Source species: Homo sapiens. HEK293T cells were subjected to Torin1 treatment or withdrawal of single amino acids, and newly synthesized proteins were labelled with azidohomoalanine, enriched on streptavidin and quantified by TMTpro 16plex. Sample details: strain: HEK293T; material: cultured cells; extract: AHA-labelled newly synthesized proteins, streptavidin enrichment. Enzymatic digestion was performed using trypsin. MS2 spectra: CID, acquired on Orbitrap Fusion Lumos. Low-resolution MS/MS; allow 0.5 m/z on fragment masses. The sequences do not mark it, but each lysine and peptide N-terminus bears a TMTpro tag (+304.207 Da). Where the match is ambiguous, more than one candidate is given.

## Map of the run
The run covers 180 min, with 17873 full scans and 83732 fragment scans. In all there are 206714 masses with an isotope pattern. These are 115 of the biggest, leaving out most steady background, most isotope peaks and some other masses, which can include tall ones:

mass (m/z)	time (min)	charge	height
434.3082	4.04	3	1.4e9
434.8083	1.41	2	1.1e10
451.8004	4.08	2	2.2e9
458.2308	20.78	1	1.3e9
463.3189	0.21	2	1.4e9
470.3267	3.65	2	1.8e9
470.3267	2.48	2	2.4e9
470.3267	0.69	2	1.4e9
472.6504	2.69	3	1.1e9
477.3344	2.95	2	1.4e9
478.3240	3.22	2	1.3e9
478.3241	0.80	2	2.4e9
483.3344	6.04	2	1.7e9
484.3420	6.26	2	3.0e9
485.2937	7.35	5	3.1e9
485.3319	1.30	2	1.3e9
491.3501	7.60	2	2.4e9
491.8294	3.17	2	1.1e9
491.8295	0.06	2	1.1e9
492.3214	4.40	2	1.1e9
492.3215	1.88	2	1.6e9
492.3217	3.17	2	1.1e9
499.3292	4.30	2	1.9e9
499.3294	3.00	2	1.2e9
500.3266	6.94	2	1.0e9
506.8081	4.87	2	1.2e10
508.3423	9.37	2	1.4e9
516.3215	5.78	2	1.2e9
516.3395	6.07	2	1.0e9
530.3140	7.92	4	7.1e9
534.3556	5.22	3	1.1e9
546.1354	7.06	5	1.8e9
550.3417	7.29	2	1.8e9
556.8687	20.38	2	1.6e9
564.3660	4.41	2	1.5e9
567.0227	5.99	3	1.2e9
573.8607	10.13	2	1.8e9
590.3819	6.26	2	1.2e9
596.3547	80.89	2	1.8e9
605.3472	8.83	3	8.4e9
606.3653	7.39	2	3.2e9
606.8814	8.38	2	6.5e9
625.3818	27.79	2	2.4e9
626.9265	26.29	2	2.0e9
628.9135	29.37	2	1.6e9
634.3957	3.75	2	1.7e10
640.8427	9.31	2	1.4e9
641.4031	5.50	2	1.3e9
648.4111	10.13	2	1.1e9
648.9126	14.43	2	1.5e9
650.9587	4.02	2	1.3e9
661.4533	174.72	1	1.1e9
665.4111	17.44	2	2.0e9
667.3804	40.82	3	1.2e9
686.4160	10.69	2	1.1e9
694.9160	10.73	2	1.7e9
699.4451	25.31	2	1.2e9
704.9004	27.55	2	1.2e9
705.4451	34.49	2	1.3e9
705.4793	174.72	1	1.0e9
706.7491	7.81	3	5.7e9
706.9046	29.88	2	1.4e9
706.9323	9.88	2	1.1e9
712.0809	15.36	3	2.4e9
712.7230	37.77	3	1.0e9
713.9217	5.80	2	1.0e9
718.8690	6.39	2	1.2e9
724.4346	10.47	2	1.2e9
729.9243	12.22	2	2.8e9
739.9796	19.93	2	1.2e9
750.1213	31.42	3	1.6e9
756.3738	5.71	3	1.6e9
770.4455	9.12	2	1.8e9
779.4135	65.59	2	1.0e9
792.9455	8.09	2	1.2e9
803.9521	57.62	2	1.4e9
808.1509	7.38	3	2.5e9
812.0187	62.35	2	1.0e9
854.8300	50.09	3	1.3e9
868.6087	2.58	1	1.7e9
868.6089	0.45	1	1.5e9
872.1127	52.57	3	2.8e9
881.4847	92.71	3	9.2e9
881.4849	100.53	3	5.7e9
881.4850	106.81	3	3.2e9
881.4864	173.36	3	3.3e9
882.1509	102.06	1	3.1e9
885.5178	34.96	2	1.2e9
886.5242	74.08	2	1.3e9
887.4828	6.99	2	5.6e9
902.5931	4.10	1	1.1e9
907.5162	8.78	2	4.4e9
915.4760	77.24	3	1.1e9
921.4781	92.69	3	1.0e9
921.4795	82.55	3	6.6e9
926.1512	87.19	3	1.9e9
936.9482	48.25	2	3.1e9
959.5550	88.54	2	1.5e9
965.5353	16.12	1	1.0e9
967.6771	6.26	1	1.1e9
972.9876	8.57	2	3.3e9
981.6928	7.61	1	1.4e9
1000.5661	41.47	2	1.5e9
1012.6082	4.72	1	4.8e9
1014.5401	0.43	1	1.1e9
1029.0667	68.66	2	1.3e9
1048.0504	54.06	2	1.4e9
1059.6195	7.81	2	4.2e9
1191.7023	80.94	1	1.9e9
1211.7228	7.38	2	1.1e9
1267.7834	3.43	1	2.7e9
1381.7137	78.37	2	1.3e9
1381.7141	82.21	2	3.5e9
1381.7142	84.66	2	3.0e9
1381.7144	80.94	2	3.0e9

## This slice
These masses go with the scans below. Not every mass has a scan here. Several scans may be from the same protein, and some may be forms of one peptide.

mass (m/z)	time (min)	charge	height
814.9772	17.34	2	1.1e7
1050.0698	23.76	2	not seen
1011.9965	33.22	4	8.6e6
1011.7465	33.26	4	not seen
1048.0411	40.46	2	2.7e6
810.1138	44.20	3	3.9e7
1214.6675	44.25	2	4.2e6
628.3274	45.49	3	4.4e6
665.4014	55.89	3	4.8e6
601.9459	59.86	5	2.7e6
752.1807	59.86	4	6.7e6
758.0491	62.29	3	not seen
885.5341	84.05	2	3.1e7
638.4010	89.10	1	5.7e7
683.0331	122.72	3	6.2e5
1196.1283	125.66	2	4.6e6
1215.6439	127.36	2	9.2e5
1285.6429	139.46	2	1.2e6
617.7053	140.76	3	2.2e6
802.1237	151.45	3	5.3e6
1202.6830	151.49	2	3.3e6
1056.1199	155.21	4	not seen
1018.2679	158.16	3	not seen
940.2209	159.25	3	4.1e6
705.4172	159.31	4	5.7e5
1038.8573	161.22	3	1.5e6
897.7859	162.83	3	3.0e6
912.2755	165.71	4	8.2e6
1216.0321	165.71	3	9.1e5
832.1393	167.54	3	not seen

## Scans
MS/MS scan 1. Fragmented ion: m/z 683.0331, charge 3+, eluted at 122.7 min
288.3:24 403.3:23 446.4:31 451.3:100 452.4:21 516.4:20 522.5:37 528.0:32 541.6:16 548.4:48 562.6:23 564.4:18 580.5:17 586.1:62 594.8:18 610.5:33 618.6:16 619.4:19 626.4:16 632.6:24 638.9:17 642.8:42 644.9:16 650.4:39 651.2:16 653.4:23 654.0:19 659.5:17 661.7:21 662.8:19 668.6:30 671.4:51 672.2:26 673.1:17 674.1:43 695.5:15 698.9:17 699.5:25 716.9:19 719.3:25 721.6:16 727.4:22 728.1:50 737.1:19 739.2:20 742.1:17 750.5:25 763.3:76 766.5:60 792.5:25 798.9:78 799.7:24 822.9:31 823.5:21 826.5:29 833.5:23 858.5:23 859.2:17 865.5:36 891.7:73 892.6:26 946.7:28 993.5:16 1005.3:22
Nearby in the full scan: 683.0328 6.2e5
Assignment: SGLTEVYQWYLDLR
Certainty: fairly high
Source protein: Asparaginyl-tRNA synthetase (NARS2, Q96I59)
Annotated peaks: 288.3 = y2; 403.3 = y3; 516.4 = y4; 865.5 = y6; 993.5 = y7; 792.5 = b5; 891.7 = b6; 528.0 = b7++; 766.5 = b10++; 822.9 = b11++; 892.6 = b6 isotope

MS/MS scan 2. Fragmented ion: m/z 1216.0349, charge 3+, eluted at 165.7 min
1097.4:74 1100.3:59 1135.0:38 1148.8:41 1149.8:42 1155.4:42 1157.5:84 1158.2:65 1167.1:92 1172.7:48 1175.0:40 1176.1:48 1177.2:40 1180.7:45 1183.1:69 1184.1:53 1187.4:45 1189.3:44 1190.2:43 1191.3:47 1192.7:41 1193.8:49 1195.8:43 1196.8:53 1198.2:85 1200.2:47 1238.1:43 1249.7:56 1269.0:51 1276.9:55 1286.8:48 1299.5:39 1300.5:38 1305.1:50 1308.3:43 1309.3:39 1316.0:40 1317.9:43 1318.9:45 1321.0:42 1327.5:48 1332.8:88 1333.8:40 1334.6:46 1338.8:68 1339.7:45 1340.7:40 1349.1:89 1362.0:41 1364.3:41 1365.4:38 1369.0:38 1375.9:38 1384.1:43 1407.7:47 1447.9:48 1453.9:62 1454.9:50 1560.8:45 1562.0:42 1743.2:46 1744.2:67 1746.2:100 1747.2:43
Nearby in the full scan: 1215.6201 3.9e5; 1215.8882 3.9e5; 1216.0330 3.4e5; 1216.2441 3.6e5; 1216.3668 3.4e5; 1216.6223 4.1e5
Assignment: IKEDEDDKTVLDLAVVLFETATLR
Certainty: fairly high
Source protein: Endoplasmin (HSP90B1, P14625)
Annotated peaks: 1148.8 = y10; 1332.8 = y12; 1447.9 = y13; 1560.8 = y14; 1097.4 = y17++; 1276.9 = y20++; 1338.8 = b6; 1453.9 = b7; 1249.7 = b14++; 1299.5 = b15++; 1349.1 = b16++; 1333.8 = y12 isotope; 1339.7 = b6 isotope; 1454.9 = b7 isotope; 1562.0 = y14 isotope

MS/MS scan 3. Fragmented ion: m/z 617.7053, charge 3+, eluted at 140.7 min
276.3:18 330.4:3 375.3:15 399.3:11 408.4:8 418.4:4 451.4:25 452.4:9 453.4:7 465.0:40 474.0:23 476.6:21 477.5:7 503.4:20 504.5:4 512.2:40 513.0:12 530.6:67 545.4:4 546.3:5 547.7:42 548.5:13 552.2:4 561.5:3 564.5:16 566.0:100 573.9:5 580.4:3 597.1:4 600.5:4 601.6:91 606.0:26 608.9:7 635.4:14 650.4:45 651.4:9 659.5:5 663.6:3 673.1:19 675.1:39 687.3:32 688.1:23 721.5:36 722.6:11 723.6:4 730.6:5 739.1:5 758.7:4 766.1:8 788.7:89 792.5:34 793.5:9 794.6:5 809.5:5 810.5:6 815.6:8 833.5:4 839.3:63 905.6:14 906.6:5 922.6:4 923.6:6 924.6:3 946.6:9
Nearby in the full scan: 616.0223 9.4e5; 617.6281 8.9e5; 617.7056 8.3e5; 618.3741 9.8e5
Assignment: IQLSSLIAAFQVTR
Certainty: fairly high
Source protein: Replication factor C subunit 5 (RFC5, P40937)
Annotated peaks: 276.3 = y2; 375.3 = y3; 503.4 = y4; 650.4 = y5; 721.5 = y6; 792.5 = y7; 905.6 = y8; 597.1 = y11++; 418.4 = b1; 546.3 = b2; 659.5 = b3; 833.5 = b5; 946.6 = b6; 474.0 = b6++; 530.6 = b7++; 566.0 = b8++; 601.6 = b9++; 675.1 = b10++; 739.1 = b11++; 788.7 = b12++; 839.3 = b13++; 815.6 = b5-H2O; 504.5 = y4 isotope; 651.4 = y5 isotope; 722.6 = y6 isotope; 793.5 = y7 isotope; 906.6 = y8 isotope

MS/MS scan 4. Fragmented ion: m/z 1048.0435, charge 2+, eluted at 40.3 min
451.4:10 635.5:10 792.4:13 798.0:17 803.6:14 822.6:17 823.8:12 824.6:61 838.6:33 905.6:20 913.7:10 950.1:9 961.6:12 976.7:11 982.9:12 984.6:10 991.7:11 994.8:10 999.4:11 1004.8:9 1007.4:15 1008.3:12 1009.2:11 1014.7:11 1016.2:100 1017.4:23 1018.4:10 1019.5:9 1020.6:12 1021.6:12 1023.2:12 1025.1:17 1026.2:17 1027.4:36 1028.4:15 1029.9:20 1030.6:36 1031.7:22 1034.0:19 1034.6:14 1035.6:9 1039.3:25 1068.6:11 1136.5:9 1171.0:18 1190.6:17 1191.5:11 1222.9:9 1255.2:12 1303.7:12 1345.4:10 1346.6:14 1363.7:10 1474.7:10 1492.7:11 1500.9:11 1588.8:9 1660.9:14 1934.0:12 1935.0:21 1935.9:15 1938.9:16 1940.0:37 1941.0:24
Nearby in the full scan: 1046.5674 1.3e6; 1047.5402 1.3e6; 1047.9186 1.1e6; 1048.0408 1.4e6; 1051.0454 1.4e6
Assignment: SDTAIIYPEAPEELSR
Certainty: fairly high
Source protein: Zinc finger E-box-binding homeobox 2 (ZEB2, O60315)
Annotated peaks: 1027.4 = y9; 1190.6 = y10; 1303.7 = y11; 1588.8 = y14; 792.4 = b5; 905.6 = b6; 1068.6 = b7; 1039.3 = precursor-H2O++; 1028.4 = y9 isotope; 1191.5 = y10 isotope

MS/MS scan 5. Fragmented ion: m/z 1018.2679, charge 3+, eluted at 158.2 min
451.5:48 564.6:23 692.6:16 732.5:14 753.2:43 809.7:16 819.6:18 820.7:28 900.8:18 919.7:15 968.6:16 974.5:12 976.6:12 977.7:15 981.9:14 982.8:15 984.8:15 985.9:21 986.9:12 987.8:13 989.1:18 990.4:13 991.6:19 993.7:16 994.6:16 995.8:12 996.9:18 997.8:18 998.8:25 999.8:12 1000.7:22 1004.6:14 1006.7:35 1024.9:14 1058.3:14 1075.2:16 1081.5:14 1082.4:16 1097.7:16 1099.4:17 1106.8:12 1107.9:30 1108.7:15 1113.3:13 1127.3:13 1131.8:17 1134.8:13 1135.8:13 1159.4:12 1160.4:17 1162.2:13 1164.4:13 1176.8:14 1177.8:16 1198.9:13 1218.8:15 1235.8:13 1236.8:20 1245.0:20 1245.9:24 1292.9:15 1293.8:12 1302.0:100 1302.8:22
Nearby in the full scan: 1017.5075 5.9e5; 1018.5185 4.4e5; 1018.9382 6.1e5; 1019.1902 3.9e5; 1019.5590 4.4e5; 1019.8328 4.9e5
Assignment: SVLQSPLFSQILSLQTSVQQLK
Certainty: high
Source protein: Multiple PDZ domain protein (MPDZ, O75970)
Annotated peaks: 451.5 = y1; 564.6 = y2; 692.6 = y3; 820.7 = y4; 919.7 = y5; 1006.7 = y6; 1107.9 = y7; 1235.8 = y8; 732.5 = b4; 819.6 = b5; 1176.8 = b8; 753.2 = b11++; 809.7 = b12++; 1302.0 = b21++; 900.8 = b14-H2O++

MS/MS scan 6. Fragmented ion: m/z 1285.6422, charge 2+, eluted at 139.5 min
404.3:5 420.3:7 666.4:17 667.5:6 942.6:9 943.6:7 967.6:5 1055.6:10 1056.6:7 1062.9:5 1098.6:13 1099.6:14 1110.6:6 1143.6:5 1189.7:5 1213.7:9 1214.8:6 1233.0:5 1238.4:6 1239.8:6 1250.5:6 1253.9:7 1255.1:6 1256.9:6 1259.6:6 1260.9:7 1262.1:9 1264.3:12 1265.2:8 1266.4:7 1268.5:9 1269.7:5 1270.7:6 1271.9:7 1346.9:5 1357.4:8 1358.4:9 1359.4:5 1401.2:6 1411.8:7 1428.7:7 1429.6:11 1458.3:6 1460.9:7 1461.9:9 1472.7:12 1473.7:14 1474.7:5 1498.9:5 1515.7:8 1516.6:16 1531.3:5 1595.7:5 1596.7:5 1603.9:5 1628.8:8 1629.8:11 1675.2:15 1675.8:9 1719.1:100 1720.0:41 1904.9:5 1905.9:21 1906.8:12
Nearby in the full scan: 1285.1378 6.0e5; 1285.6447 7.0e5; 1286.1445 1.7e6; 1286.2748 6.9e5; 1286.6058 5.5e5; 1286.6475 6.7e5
Assignment: VFDFELSSQDMTTLLSYNR
Certainty: fairly high
Source protein: Aldo-keto reductase family 1 member B1 (AKR1B1, P15121)
Annotated peaks: 967.6 = y8; 1098.6 = y9; 1213.7 = y10; 1428.7 = y12; 1515.7 = y13; 1628.8 = y14; 1904.9 = y16; 404.3 = b1; 666.4 = b3; 942.6 = b5; 1055.6 = b6; 1472.7 = b10; 1603.9 = b11; 1411.8 = y12-NH3; 667.5 = b3 isotope; 1056.6 = b6 isotope; 1214.8 = y10 isotope; 1473.7 = b10 isotope

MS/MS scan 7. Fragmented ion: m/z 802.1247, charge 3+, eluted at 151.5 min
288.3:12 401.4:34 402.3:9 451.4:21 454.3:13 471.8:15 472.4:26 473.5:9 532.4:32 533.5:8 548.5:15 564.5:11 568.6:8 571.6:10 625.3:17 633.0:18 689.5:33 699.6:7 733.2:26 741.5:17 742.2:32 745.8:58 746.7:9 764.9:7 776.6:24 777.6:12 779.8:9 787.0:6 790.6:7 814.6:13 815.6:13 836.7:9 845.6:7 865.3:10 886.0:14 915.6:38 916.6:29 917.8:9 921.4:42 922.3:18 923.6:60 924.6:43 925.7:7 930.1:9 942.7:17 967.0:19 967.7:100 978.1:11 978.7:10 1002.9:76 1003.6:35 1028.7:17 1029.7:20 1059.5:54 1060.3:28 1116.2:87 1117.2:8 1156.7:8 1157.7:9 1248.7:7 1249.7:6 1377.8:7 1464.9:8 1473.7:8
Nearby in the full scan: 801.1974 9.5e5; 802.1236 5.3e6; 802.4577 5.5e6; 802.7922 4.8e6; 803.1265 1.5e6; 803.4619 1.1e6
Assignment: NIPFFPDLQITDQVALLR
Certainty: high
Source protein: COUP transcription factor 2 (NR2F2, P24468)
Annotated peaks: 288.3 = y2; 401.4 = y3; 472.4 = y4; 571.6 = y5; 699.6 = y6; 814.6 = y7; 915.6 = y8; 1028.7 = y9; 1156.7 = y10; 741.5 = y13++; 532.4 = b2; 776.6 = b4; 923.6 = b5; 568.6 = b7++; 1248.7 = b8; 745.8 = b10++; 967.0 = b14++; 1002.9 = b15++; 1059.5 = b16++; 454.3 = y4-H2O; 1464.9 = y13-NH3; 1003.6 = b6-NH3; 787.0 = b11-H2O++; 402.3 = y3 isotope; 473.5 = y4 isotope; 533.5 = b2 isotope; 777.6 = b4 isotope; 924.6 = b5 isotope; 1249.7 = b8 isotope

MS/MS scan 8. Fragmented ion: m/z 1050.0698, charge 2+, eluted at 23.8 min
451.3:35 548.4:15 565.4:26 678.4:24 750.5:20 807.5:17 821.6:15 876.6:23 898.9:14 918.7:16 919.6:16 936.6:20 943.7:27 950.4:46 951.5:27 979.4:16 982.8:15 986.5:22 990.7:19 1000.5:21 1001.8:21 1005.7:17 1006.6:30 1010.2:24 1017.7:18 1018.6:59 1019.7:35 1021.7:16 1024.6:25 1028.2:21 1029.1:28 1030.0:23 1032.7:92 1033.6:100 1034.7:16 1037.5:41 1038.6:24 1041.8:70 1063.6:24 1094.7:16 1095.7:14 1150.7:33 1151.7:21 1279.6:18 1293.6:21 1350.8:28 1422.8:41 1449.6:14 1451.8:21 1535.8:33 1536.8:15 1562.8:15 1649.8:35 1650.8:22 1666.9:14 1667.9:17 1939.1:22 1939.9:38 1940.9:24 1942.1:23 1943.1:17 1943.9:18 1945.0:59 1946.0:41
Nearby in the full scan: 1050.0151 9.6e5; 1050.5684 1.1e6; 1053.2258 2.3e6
Assignment: ALEEEEGGTEVLSK
Certainty: fairly high
Source protein: tRNA-dihydrouridine(16/17) synthase [NAD(P)(+)]-like (DUS1L, Q6P1R4)
Annotated peaks: 451.3 = y1; 750.5 = y4; 1037.5 = y7; 1094.7 = y8; 876.6 = b5; 1005.7 = b6; 1038.6 = y7 isotope

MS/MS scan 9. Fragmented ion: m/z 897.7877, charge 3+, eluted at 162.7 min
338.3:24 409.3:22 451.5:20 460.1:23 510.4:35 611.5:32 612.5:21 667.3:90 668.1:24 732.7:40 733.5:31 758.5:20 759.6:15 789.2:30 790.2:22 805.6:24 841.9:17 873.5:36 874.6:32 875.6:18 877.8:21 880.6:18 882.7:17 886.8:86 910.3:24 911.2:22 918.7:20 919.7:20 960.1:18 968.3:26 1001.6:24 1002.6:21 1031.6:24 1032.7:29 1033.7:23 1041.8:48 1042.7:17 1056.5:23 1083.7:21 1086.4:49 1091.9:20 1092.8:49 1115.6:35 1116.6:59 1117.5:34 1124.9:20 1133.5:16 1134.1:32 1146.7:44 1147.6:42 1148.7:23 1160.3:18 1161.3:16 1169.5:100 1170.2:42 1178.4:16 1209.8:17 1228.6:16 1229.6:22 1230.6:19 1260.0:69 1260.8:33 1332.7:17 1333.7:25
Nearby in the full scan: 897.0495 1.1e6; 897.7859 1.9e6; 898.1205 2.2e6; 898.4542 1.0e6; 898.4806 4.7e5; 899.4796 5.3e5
Assignment: SDIANILDWMLNQDFTTAYR
Certainty: high
Source protein: Replication factor C subunit 5 (RFC5, P40937)
Annotated peaks: 338.3 = y2; 409.3 = y3; 510.4 = y4; 611.5 = y5; 758.5 = y6; 873.5 = y7; 1001.6 = y8; 1115.6 = y9; 1228.6 = y10; 805.6 = b5; 918.7 = b6; 1031.6 = b7; 1146.7 = b8; 1332.7 = b9; 732.7 = b10++; 789.2 = b11++; 910.3 = b13++; 1091.9 = b16++

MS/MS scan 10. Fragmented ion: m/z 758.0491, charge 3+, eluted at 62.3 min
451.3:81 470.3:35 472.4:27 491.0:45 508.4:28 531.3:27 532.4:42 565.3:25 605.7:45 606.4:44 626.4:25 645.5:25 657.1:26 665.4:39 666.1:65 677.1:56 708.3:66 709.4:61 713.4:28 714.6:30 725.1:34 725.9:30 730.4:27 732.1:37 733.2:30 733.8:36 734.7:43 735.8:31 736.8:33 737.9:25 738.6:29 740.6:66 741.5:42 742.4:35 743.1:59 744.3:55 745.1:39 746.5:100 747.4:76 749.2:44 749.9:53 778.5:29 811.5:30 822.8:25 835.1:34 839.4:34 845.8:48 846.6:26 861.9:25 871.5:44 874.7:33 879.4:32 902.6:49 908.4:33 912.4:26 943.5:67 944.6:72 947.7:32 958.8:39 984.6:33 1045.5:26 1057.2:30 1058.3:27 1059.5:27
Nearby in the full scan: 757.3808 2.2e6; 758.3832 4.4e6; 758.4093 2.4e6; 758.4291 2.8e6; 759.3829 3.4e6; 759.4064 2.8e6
Assignment: QASQNFTFTPEWGADLR
Certainty: low
Source protein: Asparaginyl-tRNA synthetase (NARS2, Q96I59), if the peptide is right
Annotated peaks: 531.3 = y5; 943.5 = y8; 472.4 = y8++; 665.4 = b9++; 778.5 = b11++; 871.5 = b12++

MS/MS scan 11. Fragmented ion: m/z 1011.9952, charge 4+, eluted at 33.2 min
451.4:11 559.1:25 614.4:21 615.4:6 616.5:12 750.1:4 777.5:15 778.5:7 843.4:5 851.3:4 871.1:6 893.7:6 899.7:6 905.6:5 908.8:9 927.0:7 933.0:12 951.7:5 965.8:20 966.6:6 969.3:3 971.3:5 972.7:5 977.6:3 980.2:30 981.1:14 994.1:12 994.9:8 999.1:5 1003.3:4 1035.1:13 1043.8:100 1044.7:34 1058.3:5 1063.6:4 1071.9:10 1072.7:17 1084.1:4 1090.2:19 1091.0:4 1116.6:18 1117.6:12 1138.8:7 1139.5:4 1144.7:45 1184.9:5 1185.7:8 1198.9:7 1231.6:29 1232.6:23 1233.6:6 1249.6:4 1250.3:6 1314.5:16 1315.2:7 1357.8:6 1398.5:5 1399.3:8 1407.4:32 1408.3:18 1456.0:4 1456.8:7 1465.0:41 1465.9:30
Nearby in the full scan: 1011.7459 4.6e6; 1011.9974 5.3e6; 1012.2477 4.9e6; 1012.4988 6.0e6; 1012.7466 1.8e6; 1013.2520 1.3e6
Assignment: Q(deam)LSQATAAATNHTTDNGVGPEEESVDPNQYYK
Certainty: very low
Also possible: QLSQATAAATNHTTDN(deam)GVGPEEESVDPNQYYK (very low); QLSQATAAATN(deam)HTTDNGVGPEEESVDPNQYYK (very low); QLSQ(deam)ATAAATNHTTDNGVGPEEESVDPNQYYK (very low)
The doubt is over which residue is modified.
Source protein: Lysine--tRNA ligase (KARS1, Q15046), if the peptide is right
Annotated peaks, assuming the first: 451.4 = y1; 614.4 = y2; 777.5 = y3; 905.6 = y4; 1116.6 = y6; 559.1 = y6++; 1231.6 = y7; 980.2 = y14++; 1058.3 = y16++; 1399.3 = y22++; 965.8 = b16++; 1043.8 = b18++; 1072.7 = b19++; 1185.7 = b21++; 1250.3 = b22++; 1314.5 = b23++; 1407.4 = b25++; 1465.0 = b26++; 1035.1 = b18-H2O++; 1063.6 = b19-H2O++; 977.6 = a7; 616.5 = y7++ or b3-H2O; 615.4 = y2 isotope; 778.5 = y3 isotope; 1117.6 = y6 isotope; 1232.6 = y7 isotope

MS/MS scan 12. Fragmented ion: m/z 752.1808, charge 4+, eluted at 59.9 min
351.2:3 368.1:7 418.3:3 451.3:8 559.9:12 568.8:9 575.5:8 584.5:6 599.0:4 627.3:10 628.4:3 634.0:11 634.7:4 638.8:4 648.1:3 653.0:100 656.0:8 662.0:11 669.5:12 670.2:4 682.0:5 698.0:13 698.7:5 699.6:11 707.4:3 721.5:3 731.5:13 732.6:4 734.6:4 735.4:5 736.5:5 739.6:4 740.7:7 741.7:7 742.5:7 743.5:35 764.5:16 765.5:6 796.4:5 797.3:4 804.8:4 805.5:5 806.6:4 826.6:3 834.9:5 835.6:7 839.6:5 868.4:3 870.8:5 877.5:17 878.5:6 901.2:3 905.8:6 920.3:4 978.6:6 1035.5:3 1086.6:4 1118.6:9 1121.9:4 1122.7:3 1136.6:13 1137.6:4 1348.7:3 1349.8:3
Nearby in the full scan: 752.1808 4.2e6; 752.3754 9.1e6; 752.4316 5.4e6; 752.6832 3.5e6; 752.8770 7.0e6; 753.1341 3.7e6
Assignment: HDDPALTLVAGLTSNKPTDK
Certainty: fairly high
Source protein: Pyridoxal-dependent decarboxylase domain-containing protein 1 (PDXDC1, Q6P996)
Annotated peaks: 451.3 = y1; 764.5 = y4; 656.0 = y6++; 699.6 = y7++; 834.9 = y10++; 870.8 = y11++; 920.3 = y12++; 634.0 = b9++; 669.5 = b10++; 698.0 = b11++; 765.5 = y4 isotope

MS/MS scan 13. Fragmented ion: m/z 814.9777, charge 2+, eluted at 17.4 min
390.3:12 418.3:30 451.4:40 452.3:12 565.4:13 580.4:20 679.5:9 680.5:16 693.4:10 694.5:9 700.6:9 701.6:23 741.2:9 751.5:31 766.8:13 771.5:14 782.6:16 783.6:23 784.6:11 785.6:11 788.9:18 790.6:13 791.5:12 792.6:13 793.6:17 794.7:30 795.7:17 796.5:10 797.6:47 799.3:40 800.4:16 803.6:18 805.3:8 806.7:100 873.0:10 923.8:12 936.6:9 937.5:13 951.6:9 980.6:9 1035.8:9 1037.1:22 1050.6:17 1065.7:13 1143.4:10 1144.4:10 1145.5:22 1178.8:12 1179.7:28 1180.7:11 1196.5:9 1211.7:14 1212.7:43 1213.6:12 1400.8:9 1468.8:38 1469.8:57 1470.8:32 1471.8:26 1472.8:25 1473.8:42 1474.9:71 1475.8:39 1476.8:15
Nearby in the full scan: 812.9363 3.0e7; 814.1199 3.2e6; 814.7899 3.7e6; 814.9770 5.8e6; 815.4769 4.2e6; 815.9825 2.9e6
Assignment: IFQEQVEK
Certainty: fairly high
Source protein: COUP transcription factor 2 (NR2F2, P24468) (or a close relative)
Annotated peaks: 451.4 = y1; 580.4 = y2; 679.5 = y3; 936.6 = y5; 1211.7 = y7; 418.3 = b1; 565.4 = b2; 693.4 = b3; 1178.8 = b7; 790.6 = y4-NH3; 390.3 = a1; 452.3 = y1 isotope

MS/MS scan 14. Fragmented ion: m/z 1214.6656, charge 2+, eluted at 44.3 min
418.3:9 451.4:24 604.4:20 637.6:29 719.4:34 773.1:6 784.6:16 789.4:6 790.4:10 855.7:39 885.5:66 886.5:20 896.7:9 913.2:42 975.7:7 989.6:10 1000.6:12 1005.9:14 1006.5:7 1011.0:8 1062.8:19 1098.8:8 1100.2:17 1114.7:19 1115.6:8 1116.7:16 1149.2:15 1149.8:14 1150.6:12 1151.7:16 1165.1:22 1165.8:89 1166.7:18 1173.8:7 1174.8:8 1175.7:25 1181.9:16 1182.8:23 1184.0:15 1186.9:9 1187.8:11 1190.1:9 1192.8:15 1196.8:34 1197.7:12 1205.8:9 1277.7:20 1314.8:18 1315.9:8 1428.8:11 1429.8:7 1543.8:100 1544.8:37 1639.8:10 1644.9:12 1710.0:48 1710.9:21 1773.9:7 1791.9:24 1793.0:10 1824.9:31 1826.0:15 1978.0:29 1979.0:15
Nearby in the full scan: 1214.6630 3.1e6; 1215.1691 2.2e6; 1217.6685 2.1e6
Assignment: IADDKYNDTFWK
Certainty: high
Source protein: Endoplasmin (HSP90B1, P14625)
Annotated peaks: 451.4 = y1; 637.6 = y2; 784.6 = y3; 885.5 = y4; 1000.6 = y5; 1114.7 = y6; 1277.7 = y7; 1710.0 = y8; 855.7 = y8++; 1824.9 = y9; 913.2 = y9++; 418.3 = b1; 604.4 = b3; 719.4 = b4; 1151.7 = b5; 1314.8 = b6; 1428.8 = b7; 1543.8 = b8; 1644.9 = b9; 1791.9 = b10; 896.7 = b10++; 1978.0 = b11; 989.6 = b11++; 1773.9 = b10-H2O; 1205.8 = precursor-H2O++; 886.5 = y4 isotope; 1115.6 = y6 isotope; 1315.9 = b6 isotope; 1429.8 = b7 isotope; 1544.8 = b8 isotope; 1710.9 = y8 isotope; 1793.0 = b10 isotope; 1826.0 = y9 isotope; 1979.0 = b11 isotope

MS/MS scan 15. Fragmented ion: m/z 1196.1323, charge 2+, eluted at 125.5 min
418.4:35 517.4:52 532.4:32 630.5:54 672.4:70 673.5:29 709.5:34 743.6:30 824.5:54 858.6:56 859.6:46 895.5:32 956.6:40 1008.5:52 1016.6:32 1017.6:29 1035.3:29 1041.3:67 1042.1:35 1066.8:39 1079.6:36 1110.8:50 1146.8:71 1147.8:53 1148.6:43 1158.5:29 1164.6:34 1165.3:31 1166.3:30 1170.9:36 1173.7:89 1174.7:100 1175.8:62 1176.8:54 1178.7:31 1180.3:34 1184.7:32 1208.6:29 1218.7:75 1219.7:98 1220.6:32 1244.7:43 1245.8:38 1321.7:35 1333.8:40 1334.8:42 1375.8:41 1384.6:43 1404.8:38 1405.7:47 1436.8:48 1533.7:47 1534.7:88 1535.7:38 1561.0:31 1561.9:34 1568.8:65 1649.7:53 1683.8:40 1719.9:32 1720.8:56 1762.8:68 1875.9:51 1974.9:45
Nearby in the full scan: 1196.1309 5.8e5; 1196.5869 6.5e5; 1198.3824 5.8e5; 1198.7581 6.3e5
Assignment: LVILDEADAMTQDAQNALR
Certainty: high
Source protein: Replication factor C subunit 5 (RFC5, P40937)
Annotated peaks: 672.4 = y6; 1016.6 = y9; 1218.7 = y11; 1333.8 = y12; 1404.8 = y13; 1533.7 = y14; 418.4 = b1; 517.4 = b2; 630.5 = b3; 743.6 = b4; 858.6 = b5; 1173.7 = b8; 1244.7 = b9; 1375.8 = b10; 1719.9 = b13; 673.5 = y6 isotope; 1245.8 = b9 isotope; 1334.8 = y12 isotope

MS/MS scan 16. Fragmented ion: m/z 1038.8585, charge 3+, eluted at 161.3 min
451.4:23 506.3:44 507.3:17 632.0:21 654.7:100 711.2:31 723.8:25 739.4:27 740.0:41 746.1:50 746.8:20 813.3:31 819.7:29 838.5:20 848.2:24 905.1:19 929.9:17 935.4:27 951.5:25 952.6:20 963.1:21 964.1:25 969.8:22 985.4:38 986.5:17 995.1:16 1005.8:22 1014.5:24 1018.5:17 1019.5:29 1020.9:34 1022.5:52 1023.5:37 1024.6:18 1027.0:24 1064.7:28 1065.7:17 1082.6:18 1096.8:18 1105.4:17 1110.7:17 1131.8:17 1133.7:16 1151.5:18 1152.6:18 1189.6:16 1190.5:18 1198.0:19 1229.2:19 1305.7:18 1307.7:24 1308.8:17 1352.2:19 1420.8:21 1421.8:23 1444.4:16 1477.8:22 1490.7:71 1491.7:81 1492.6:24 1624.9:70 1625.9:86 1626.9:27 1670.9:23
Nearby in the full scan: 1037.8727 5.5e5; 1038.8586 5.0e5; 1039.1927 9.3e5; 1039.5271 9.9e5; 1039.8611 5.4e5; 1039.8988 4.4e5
Assignment: AGIYEILNELGFPELESGEDQPFSR
Certainty: fairly high
Source protein: Paladin (PALD1, Q9ULE6)
Annotated peaks: 506.3 = y4; 935.4 = y8; 1022.5 = y9; 1151.5 = y10; 1490.7 = y13; 746.1 = y13++; 819.7 = y14++; 848.2 = y15++; 1082.6 = y19++; 838.5 = b5; 951.5 = b6; 1064.7 = b7; 1307.7 = b9; 1420.8 = b10; 1477.8 = b11; 1624.9 = b12; 813.3 = b12++; 507.3 = y4 isotope; 1023.5 = y9 isotope; 1065.7 = b7 isotope; 1308.8 = b9 isotope; 1421.8 = b10 isotope; 1491.7 = y13 isotope; 1625.9 = b12 isotope

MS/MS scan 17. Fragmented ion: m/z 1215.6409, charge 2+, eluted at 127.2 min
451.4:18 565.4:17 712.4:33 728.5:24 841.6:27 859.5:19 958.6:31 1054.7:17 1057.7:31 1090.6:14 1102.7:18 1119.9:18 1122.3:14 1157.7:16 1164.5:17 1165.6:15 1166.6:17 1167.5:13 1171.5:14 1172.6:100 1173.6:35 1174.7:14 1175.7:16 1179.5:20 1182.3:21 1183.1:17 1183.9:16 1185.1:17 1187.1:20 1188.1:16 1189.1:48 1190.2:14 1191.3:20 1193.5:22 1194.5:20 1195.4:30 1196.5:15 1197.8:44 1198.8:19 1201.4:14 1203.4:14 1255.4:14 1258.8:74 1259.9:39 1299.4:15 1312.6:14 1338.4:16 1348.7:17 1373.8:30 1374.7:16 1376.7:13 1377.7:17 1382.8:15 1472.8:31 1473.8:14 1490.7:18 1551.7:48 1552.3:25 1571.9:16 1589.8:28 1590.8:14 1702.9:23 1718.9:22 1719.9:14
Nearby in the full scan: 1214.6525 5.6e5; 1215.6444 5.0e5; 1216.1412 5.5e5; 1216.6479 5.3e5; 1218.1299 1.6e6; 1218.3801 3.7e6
Assignment: YEDFVVDGFNVLYNK
Certainty: high
Source protein: Pyridoxal-dependent decarboxylase domain-containing protein 1 (PDXDC1, Q6P996)
Annotated peaks: 451.4 = y1; 565.4 = y2; 728.5 = y3; 841.6 = y4; 1054.7 = y6; 1258.8 = y8; 1373.8 = y9; 1472.8 = y10; 1571.9 = y11; 1718.9 = y12; 712.4 = b3; 859.5 = b4; 958.6 = b5; 1057.7 = b6; 1172.6 = b7; 1376.7 = b9; 1490.7 = b10; 1589.8 = b11; 1702.9 = b12; 1348.7 = a9; 1173.6 = b7 isotope; 1259.9 = y8 isotope; 1374.7 = y9 isotope; 1590.8 = b11 isotope; 1719.9 = y12 isotope

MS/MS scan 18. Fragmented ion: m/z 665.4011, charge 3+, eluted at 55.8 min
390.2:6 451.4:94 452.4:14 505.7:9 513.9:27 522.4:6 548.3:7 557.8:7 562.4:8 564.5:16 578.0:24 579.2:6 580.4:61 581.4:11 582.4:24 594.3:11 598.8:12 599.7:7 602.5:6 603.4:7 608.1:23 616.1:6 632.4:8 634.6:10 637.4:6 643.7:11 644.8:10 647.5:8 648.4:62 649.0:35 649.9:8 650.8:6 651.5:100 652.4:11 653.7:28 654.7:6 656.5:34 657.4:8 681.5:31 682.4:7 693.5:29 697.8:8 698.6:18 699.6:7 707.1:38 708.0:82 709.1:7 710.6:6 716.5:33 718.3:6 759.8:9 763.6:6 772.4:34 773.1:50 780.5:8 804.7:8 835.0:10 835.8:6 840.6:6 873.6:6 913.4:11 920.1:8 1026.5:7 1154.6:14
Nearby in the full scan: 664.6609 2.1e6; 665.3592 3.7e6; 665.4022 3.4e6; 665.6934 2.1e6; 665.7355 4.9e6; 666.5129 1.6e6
Assignment: YLFLAELFELK
Certainty: medium
Also possible: LAPALATGNTVVMK (very low)
The fragments do not clearly separate these candidates.
Source protein: Calicin (CCIN, Q13939), if the peptide is right
Annotated peaks, assuming the first: 451.4 = y1; 564.5 = y2; 693.5 = y3; 840.6 = y4; 1154.6 = b7; 651.5 = b8++; 772.4 = b10++; 698.6 = y9-H2O++; 710.6 = b3-H2O; 707.1 = b9-H2O++ or y9++; 452.4 = y1 isotope

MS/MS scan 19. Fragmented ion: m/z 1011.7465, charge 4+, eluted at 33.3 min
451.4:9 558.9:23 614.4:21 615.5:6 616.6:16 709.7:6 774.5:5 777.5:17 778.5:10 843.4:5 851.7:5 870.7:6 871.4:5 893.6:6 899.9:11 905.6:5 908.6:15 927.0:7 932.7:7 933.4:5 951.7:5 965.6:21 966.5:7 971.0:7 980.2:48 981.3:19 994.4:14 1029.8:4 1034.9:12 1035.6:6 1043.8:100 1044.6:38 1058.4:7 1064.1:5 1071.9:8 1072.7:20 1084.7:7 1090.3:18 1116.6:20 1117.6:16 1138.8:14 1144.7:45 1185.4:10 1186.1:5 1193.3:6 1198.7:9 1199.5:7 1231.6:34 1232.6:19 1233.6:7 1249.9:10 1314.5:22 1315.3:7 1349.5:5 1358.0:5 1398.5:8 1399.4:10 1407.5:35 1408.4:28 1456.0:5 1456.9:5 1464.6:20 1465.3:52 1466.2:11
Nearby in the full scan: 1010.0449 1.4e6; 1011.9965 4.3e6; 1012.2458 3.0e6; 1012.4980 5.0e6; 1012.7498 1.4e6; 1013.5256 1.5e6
Assignment: QLSQATAAATNHTTDNGVGPEEESVDPNQYYK
Certainty: high
Source protein: Lysine--tRNA ligase (KARS1, Q15046)
Annotated peaks: 451.4 = y1; 614.4 = y2; 777.5 = y3; 905.6 = y4; 1116.6 = y6; 558.9 = y6++; 1231.6 = y7; 616.6 = y7++; 951.7 = y13++; 980.2 = y14++; 1399.4 = y22++; 908.6 = b15++; 965.6 = b16++; 994.4 = b17++; 1043.8 = b18++; 1185.4 = b21++; 1249.9 = b22++; 1314.5 = b23++; 1358.0 = b24++; 1407.5 = b25++; 1464.6 = b26++; 778.5 = y3 isotope; 1117.6 = y6 isotope; 1232.6 = y7 isotope

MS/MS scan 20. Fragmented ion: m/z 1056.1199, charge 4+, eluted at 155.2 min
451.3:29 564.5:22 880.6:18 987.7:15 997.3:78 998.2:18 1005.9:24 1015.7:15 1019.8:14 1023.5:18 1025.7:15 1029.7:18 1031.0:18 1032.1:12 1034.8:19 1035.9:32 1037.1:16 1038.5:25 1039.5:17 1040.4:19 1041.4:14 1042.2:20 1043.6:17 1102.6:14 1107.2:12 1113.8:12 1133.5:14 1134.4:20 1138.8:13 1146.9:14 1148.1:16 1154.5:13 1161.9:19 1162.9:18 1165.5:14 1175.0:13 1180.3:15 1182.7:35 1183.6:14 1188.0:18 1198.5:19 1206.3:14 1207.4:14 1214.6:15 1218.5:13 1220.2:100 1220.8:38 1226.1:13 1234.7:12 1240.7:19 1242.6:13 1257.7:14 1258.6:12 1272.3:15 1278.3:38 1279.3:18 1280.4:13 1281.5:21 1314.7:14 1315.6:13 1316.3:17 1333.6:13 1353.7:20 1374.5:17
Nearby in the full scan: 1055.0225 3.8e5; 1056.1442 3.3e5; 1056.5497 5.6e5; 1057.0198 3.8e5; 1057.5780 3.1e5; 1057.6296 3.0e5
Assignment: GFIIQPDSSIVVKPISGESAIELADIQQILK
Certainty: low
Source protein: Ras-responsive element-binding protein 1 (RREB1, Q92766), if the peptide is right
Annotated peaks: 451.3 = y1; 564.5 = y2; 1161.9 = y7; 997.3 = b13++; 1102.6 = b15++; 1374.5 = b21++; 1029.7 = y6-NH3

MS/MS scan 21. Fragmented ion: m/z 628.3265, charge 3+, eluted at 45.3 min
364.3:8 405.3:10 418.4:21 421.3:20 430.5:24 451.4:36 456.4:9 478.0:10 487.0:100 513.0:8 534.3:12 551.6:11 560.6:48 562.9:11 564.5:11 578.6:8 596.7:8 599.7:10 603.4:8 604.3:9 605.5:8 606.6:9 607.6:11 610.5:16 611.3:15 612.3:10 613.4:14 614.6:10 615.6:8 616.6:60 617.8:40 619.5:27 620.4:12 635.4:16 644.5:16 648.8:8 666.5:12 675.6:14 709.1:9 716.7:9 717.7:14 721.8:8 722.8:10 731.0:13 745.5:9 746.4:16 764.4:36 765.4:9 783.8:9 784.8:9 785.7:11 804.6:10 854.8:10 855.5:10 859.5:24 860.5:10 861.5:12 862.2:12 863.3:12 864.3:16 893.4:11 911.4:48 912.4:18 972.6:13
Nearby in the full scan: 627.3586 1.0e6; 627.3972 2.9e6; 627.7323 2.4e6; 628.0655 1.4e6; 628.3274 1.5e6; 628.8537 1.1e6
Assignment: LPETNLFETEETR
Certainty: high
Source protein: Lysine--tRNA ligase (KARS1, Q15046)
Annotated peaks: 405.3 = y3; 534.3 = y4; 635.4 = y5; 764.4 = y6; 911.4 = y7; 456.4 = y7++; 513.0 = y8++; 418.4 = b1; 745.5 = b4; 859.5 = b5; 972.6 = b6; 487.0 = b6++; 560.6 = b7++; 675.6 = b9++; 804.6 = b11++; 765.4 = y6 isotope; 860.5 = b5 isotope; 912.4 = y7 isotope

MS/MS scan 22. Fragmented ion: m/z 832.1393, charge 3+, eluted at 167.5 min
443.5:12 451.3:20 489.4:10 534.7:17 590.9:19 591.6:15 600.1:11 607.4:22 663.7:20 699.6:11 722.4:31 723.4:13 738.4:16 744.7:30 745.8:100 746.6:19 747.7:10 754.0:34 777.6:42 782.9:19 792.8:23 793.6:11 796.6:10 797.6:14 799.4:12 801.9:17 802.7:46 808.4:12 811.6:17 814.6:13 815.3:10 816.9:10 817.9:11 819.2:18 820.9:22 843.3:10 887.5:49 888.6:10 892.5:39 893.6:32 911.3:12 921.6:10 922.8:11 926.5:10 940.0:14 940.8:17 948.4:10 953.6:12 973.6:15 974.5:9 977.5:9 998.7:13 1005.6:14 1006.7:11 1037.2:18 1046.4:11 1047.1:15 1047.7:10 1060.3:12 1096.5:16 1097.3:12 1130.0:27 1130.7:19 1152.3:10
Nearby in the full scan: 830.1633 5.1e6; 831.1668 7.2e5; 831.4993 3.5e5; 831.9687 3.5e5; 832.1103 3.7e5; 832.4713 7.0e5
Assignment: ALPLWLSLQYLGLDGFVER
Certainty: fairly high
Source protein: Pyridoxal-dependent decarboxylase domain-containing protein 1 (PDXDC1, Q6P996) (or a close relative)
Annotated peaks: 607.4 = y5; 722.4 = y6; 892.5 = y8; 1005.6 = y9; 1060.3 = y18++; 489.4 = b2; 699.6 = b4; 998.7 = b6; 745.8 = b10++; 887.5 = b13++; 1096.5 = b17++; 723.4 = y6 isotope

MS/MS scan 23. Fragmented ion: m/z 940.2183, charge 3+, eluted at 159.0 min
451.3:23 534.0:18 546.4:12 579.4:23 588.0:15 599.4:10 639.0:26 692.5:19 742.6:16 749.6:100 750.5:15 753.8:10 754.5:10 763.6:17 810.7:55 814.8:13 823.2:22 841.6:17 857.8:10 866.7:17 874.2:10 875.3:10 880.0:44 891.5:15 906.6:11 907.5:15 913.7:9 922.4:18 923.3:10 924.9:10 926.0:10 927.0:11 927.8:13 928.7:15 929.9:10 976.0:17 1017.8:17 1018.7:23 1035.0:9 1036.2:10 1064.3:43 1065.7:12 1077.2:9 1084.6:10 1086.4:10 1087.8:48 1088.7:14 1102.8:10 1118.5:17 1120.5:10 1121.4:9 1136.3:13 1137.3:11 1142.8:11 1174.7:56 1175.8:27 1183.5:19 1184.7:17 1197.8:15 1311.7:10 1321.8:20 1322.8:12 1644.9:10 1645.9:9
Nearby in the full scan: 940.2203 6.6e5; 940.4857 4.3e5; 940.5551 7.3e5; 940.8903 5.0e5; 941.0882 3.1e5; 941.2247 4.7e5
Assignment: QIPVVGSVLNWFSPVQALQK
Certainty: high
Source protein: Pyridoxal-dependent decarboxylase domain-containing protein 1 (PDXDC1, Q6P996)
Annotated peaks: 451.3 = y1; 579.4 = y2; 692.5 = y3; 763.6 = y4; 891.5 = y5; 1087.8 = y7; 1174.7 = y8; 588.0 = y8++; 1321.8 = y9; 754.5 = y10++; 546.4 = b2; 742.6 = b4; 841.6 = b5; 1084.6 = b8; 1197.8 = b9; 1311.7 = b10; 749.6 = b11++; 1644.9 = b12; 823.2 = b12++; 866.7 = b13++; 1064.3 = b17++; 857.8 = b13-H2O++; 1175.8 = y8 isotope; 1322.8 = y9 isotope; 1645.9 = b12 isotope

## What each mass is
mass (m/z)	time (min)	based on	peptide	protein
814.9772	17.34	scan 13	IFQEQVEK	NR2F2 (or a close relative)
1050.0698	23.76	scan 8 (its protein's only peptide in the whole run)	ALEEEEGGTEVLSK	DUS1L (rests on one peptide)
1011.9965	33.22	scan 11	Q(deam)LSQATAAATNHTTDNGVGPEEESVDPNQYYK (only a guess)	KARS1, if the peptide is right
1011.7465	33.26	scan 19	QLSQATAAATNHTTDNGVGPEEESVDPNQYYK	KARS1
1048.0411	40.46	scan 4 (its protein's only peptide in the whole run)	SDTAIIYPEAPEELSR	ZEB2 (rests on one peptide)
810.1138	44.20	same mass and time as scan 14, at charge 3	IADDKYNDTFWK	HSP90B1
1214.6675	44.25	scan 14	IADDKYNDTFWK	HSP90B1
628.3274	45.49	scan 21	LPETNLFETEETR	KARS1
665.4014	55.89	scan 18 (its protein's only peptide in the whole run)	YLFLAELFELK (uncertain)	CCIN, if the peptide is right (rests on one peptide)
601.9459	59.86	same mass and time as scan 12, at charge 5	HDDPALTLVAGLTSNKPTDK	PDXDC1
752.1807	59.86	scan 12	HDDPALTLVAGLTSNKPTDK	PDXDC1
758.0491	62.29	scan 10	QASQNFTFTPEWGADLR (uncertain)	NARS2, if the peptide is right
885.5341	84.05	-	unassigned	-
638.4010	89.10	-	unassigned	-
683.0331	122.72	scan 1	SGLTEVYQWYLDLR	NARS2
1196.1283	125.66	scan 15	LVILDEADAMTQDAQNALR	RFC5
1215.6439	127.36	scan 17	YEDFVVDGFNVLYNK	PDXDC1
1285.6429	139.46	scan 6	VFDFELSSQDMTTLLSYNR	AKR1B1
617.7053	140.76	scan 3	IQLSSLIAAFQVTR	RFC5
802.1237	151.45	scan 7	NIPFFPDLQITDQVALLR	NR2F2
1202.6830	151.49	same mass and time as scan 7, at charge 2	NIPFFPDLQITDQVALLR	NR2F2
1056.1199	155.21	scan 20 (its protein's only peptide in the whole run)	GFIIQPDSSIVVKPISGESAIELADIQQILK (uncertain)	RREB1, if the peptide is right (rests on one peptide)
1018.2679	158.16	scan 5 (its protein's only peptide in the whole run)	SVLQSPLFSQILSLQTSVQQLK	MPDZ (rests on one peptide)
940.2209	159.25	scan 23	QIPVVGSVLNWFSPVQALQK	PDXDC1
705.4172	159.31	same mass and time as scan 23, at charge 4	QIPVVGSVLNWFSPVQALQK	PDXDC1
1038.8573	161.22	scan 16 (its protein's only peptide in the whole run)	AGIYEILNELGFPELESGEDQPFSR	PALD1 (rests on one peptide)
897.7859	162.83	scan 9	SDIANILDWMLNQDFTTAYR	RFC5
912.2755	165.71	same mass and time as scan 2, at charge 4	IKEDEDDKTVLDLAVVLFETATLR	HSP90B1
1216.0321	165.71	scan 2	IKEDEDDKTVLDLAVVLFETATLR	HSP90B1
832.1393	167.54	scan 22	ALPLWLSLQYLGLDGFVER	PDXDC1 (or a close relative)

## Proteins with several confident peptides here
- Scans 2 and 14: 2 peptides of Endoplasmin (HSP90B1, P14625). These scans cover residues 475-486 and 701-724 of its 803 residues.
- Scans 3, 9 and 15: 3 peptides of Replication factor C subunit 5 (RFC5, P40937). These scans cover residues 121-139, 245-264 and 320-333 of its 340 residues.
- Scans 7 and 13: 2 peptides of COUP transcription factor 2 (NR2F2, P24468). These scans cover residues 229-246 and 294-301 of its 414 residues. 1 of the peptides could also come from a close relative.
- Scans 12, 17, 22 and 23: 4 peptides of Pyridoxal-dependent decarboxylase domain-containing protein 1 (PDXDC1, Q6P996). These scans cover residues 158-172, 316-335, 338-356 and 640-659 of its 788 residues. 1 of the peptides could also come from a close relative.
- Scans 19 and 21: 2 peptides of Lysine--tRNA ligase (KARS1, Q15046). These scans cover residues 47-78 and 408-420 of its 597 residues. Scan 11 may belong here too.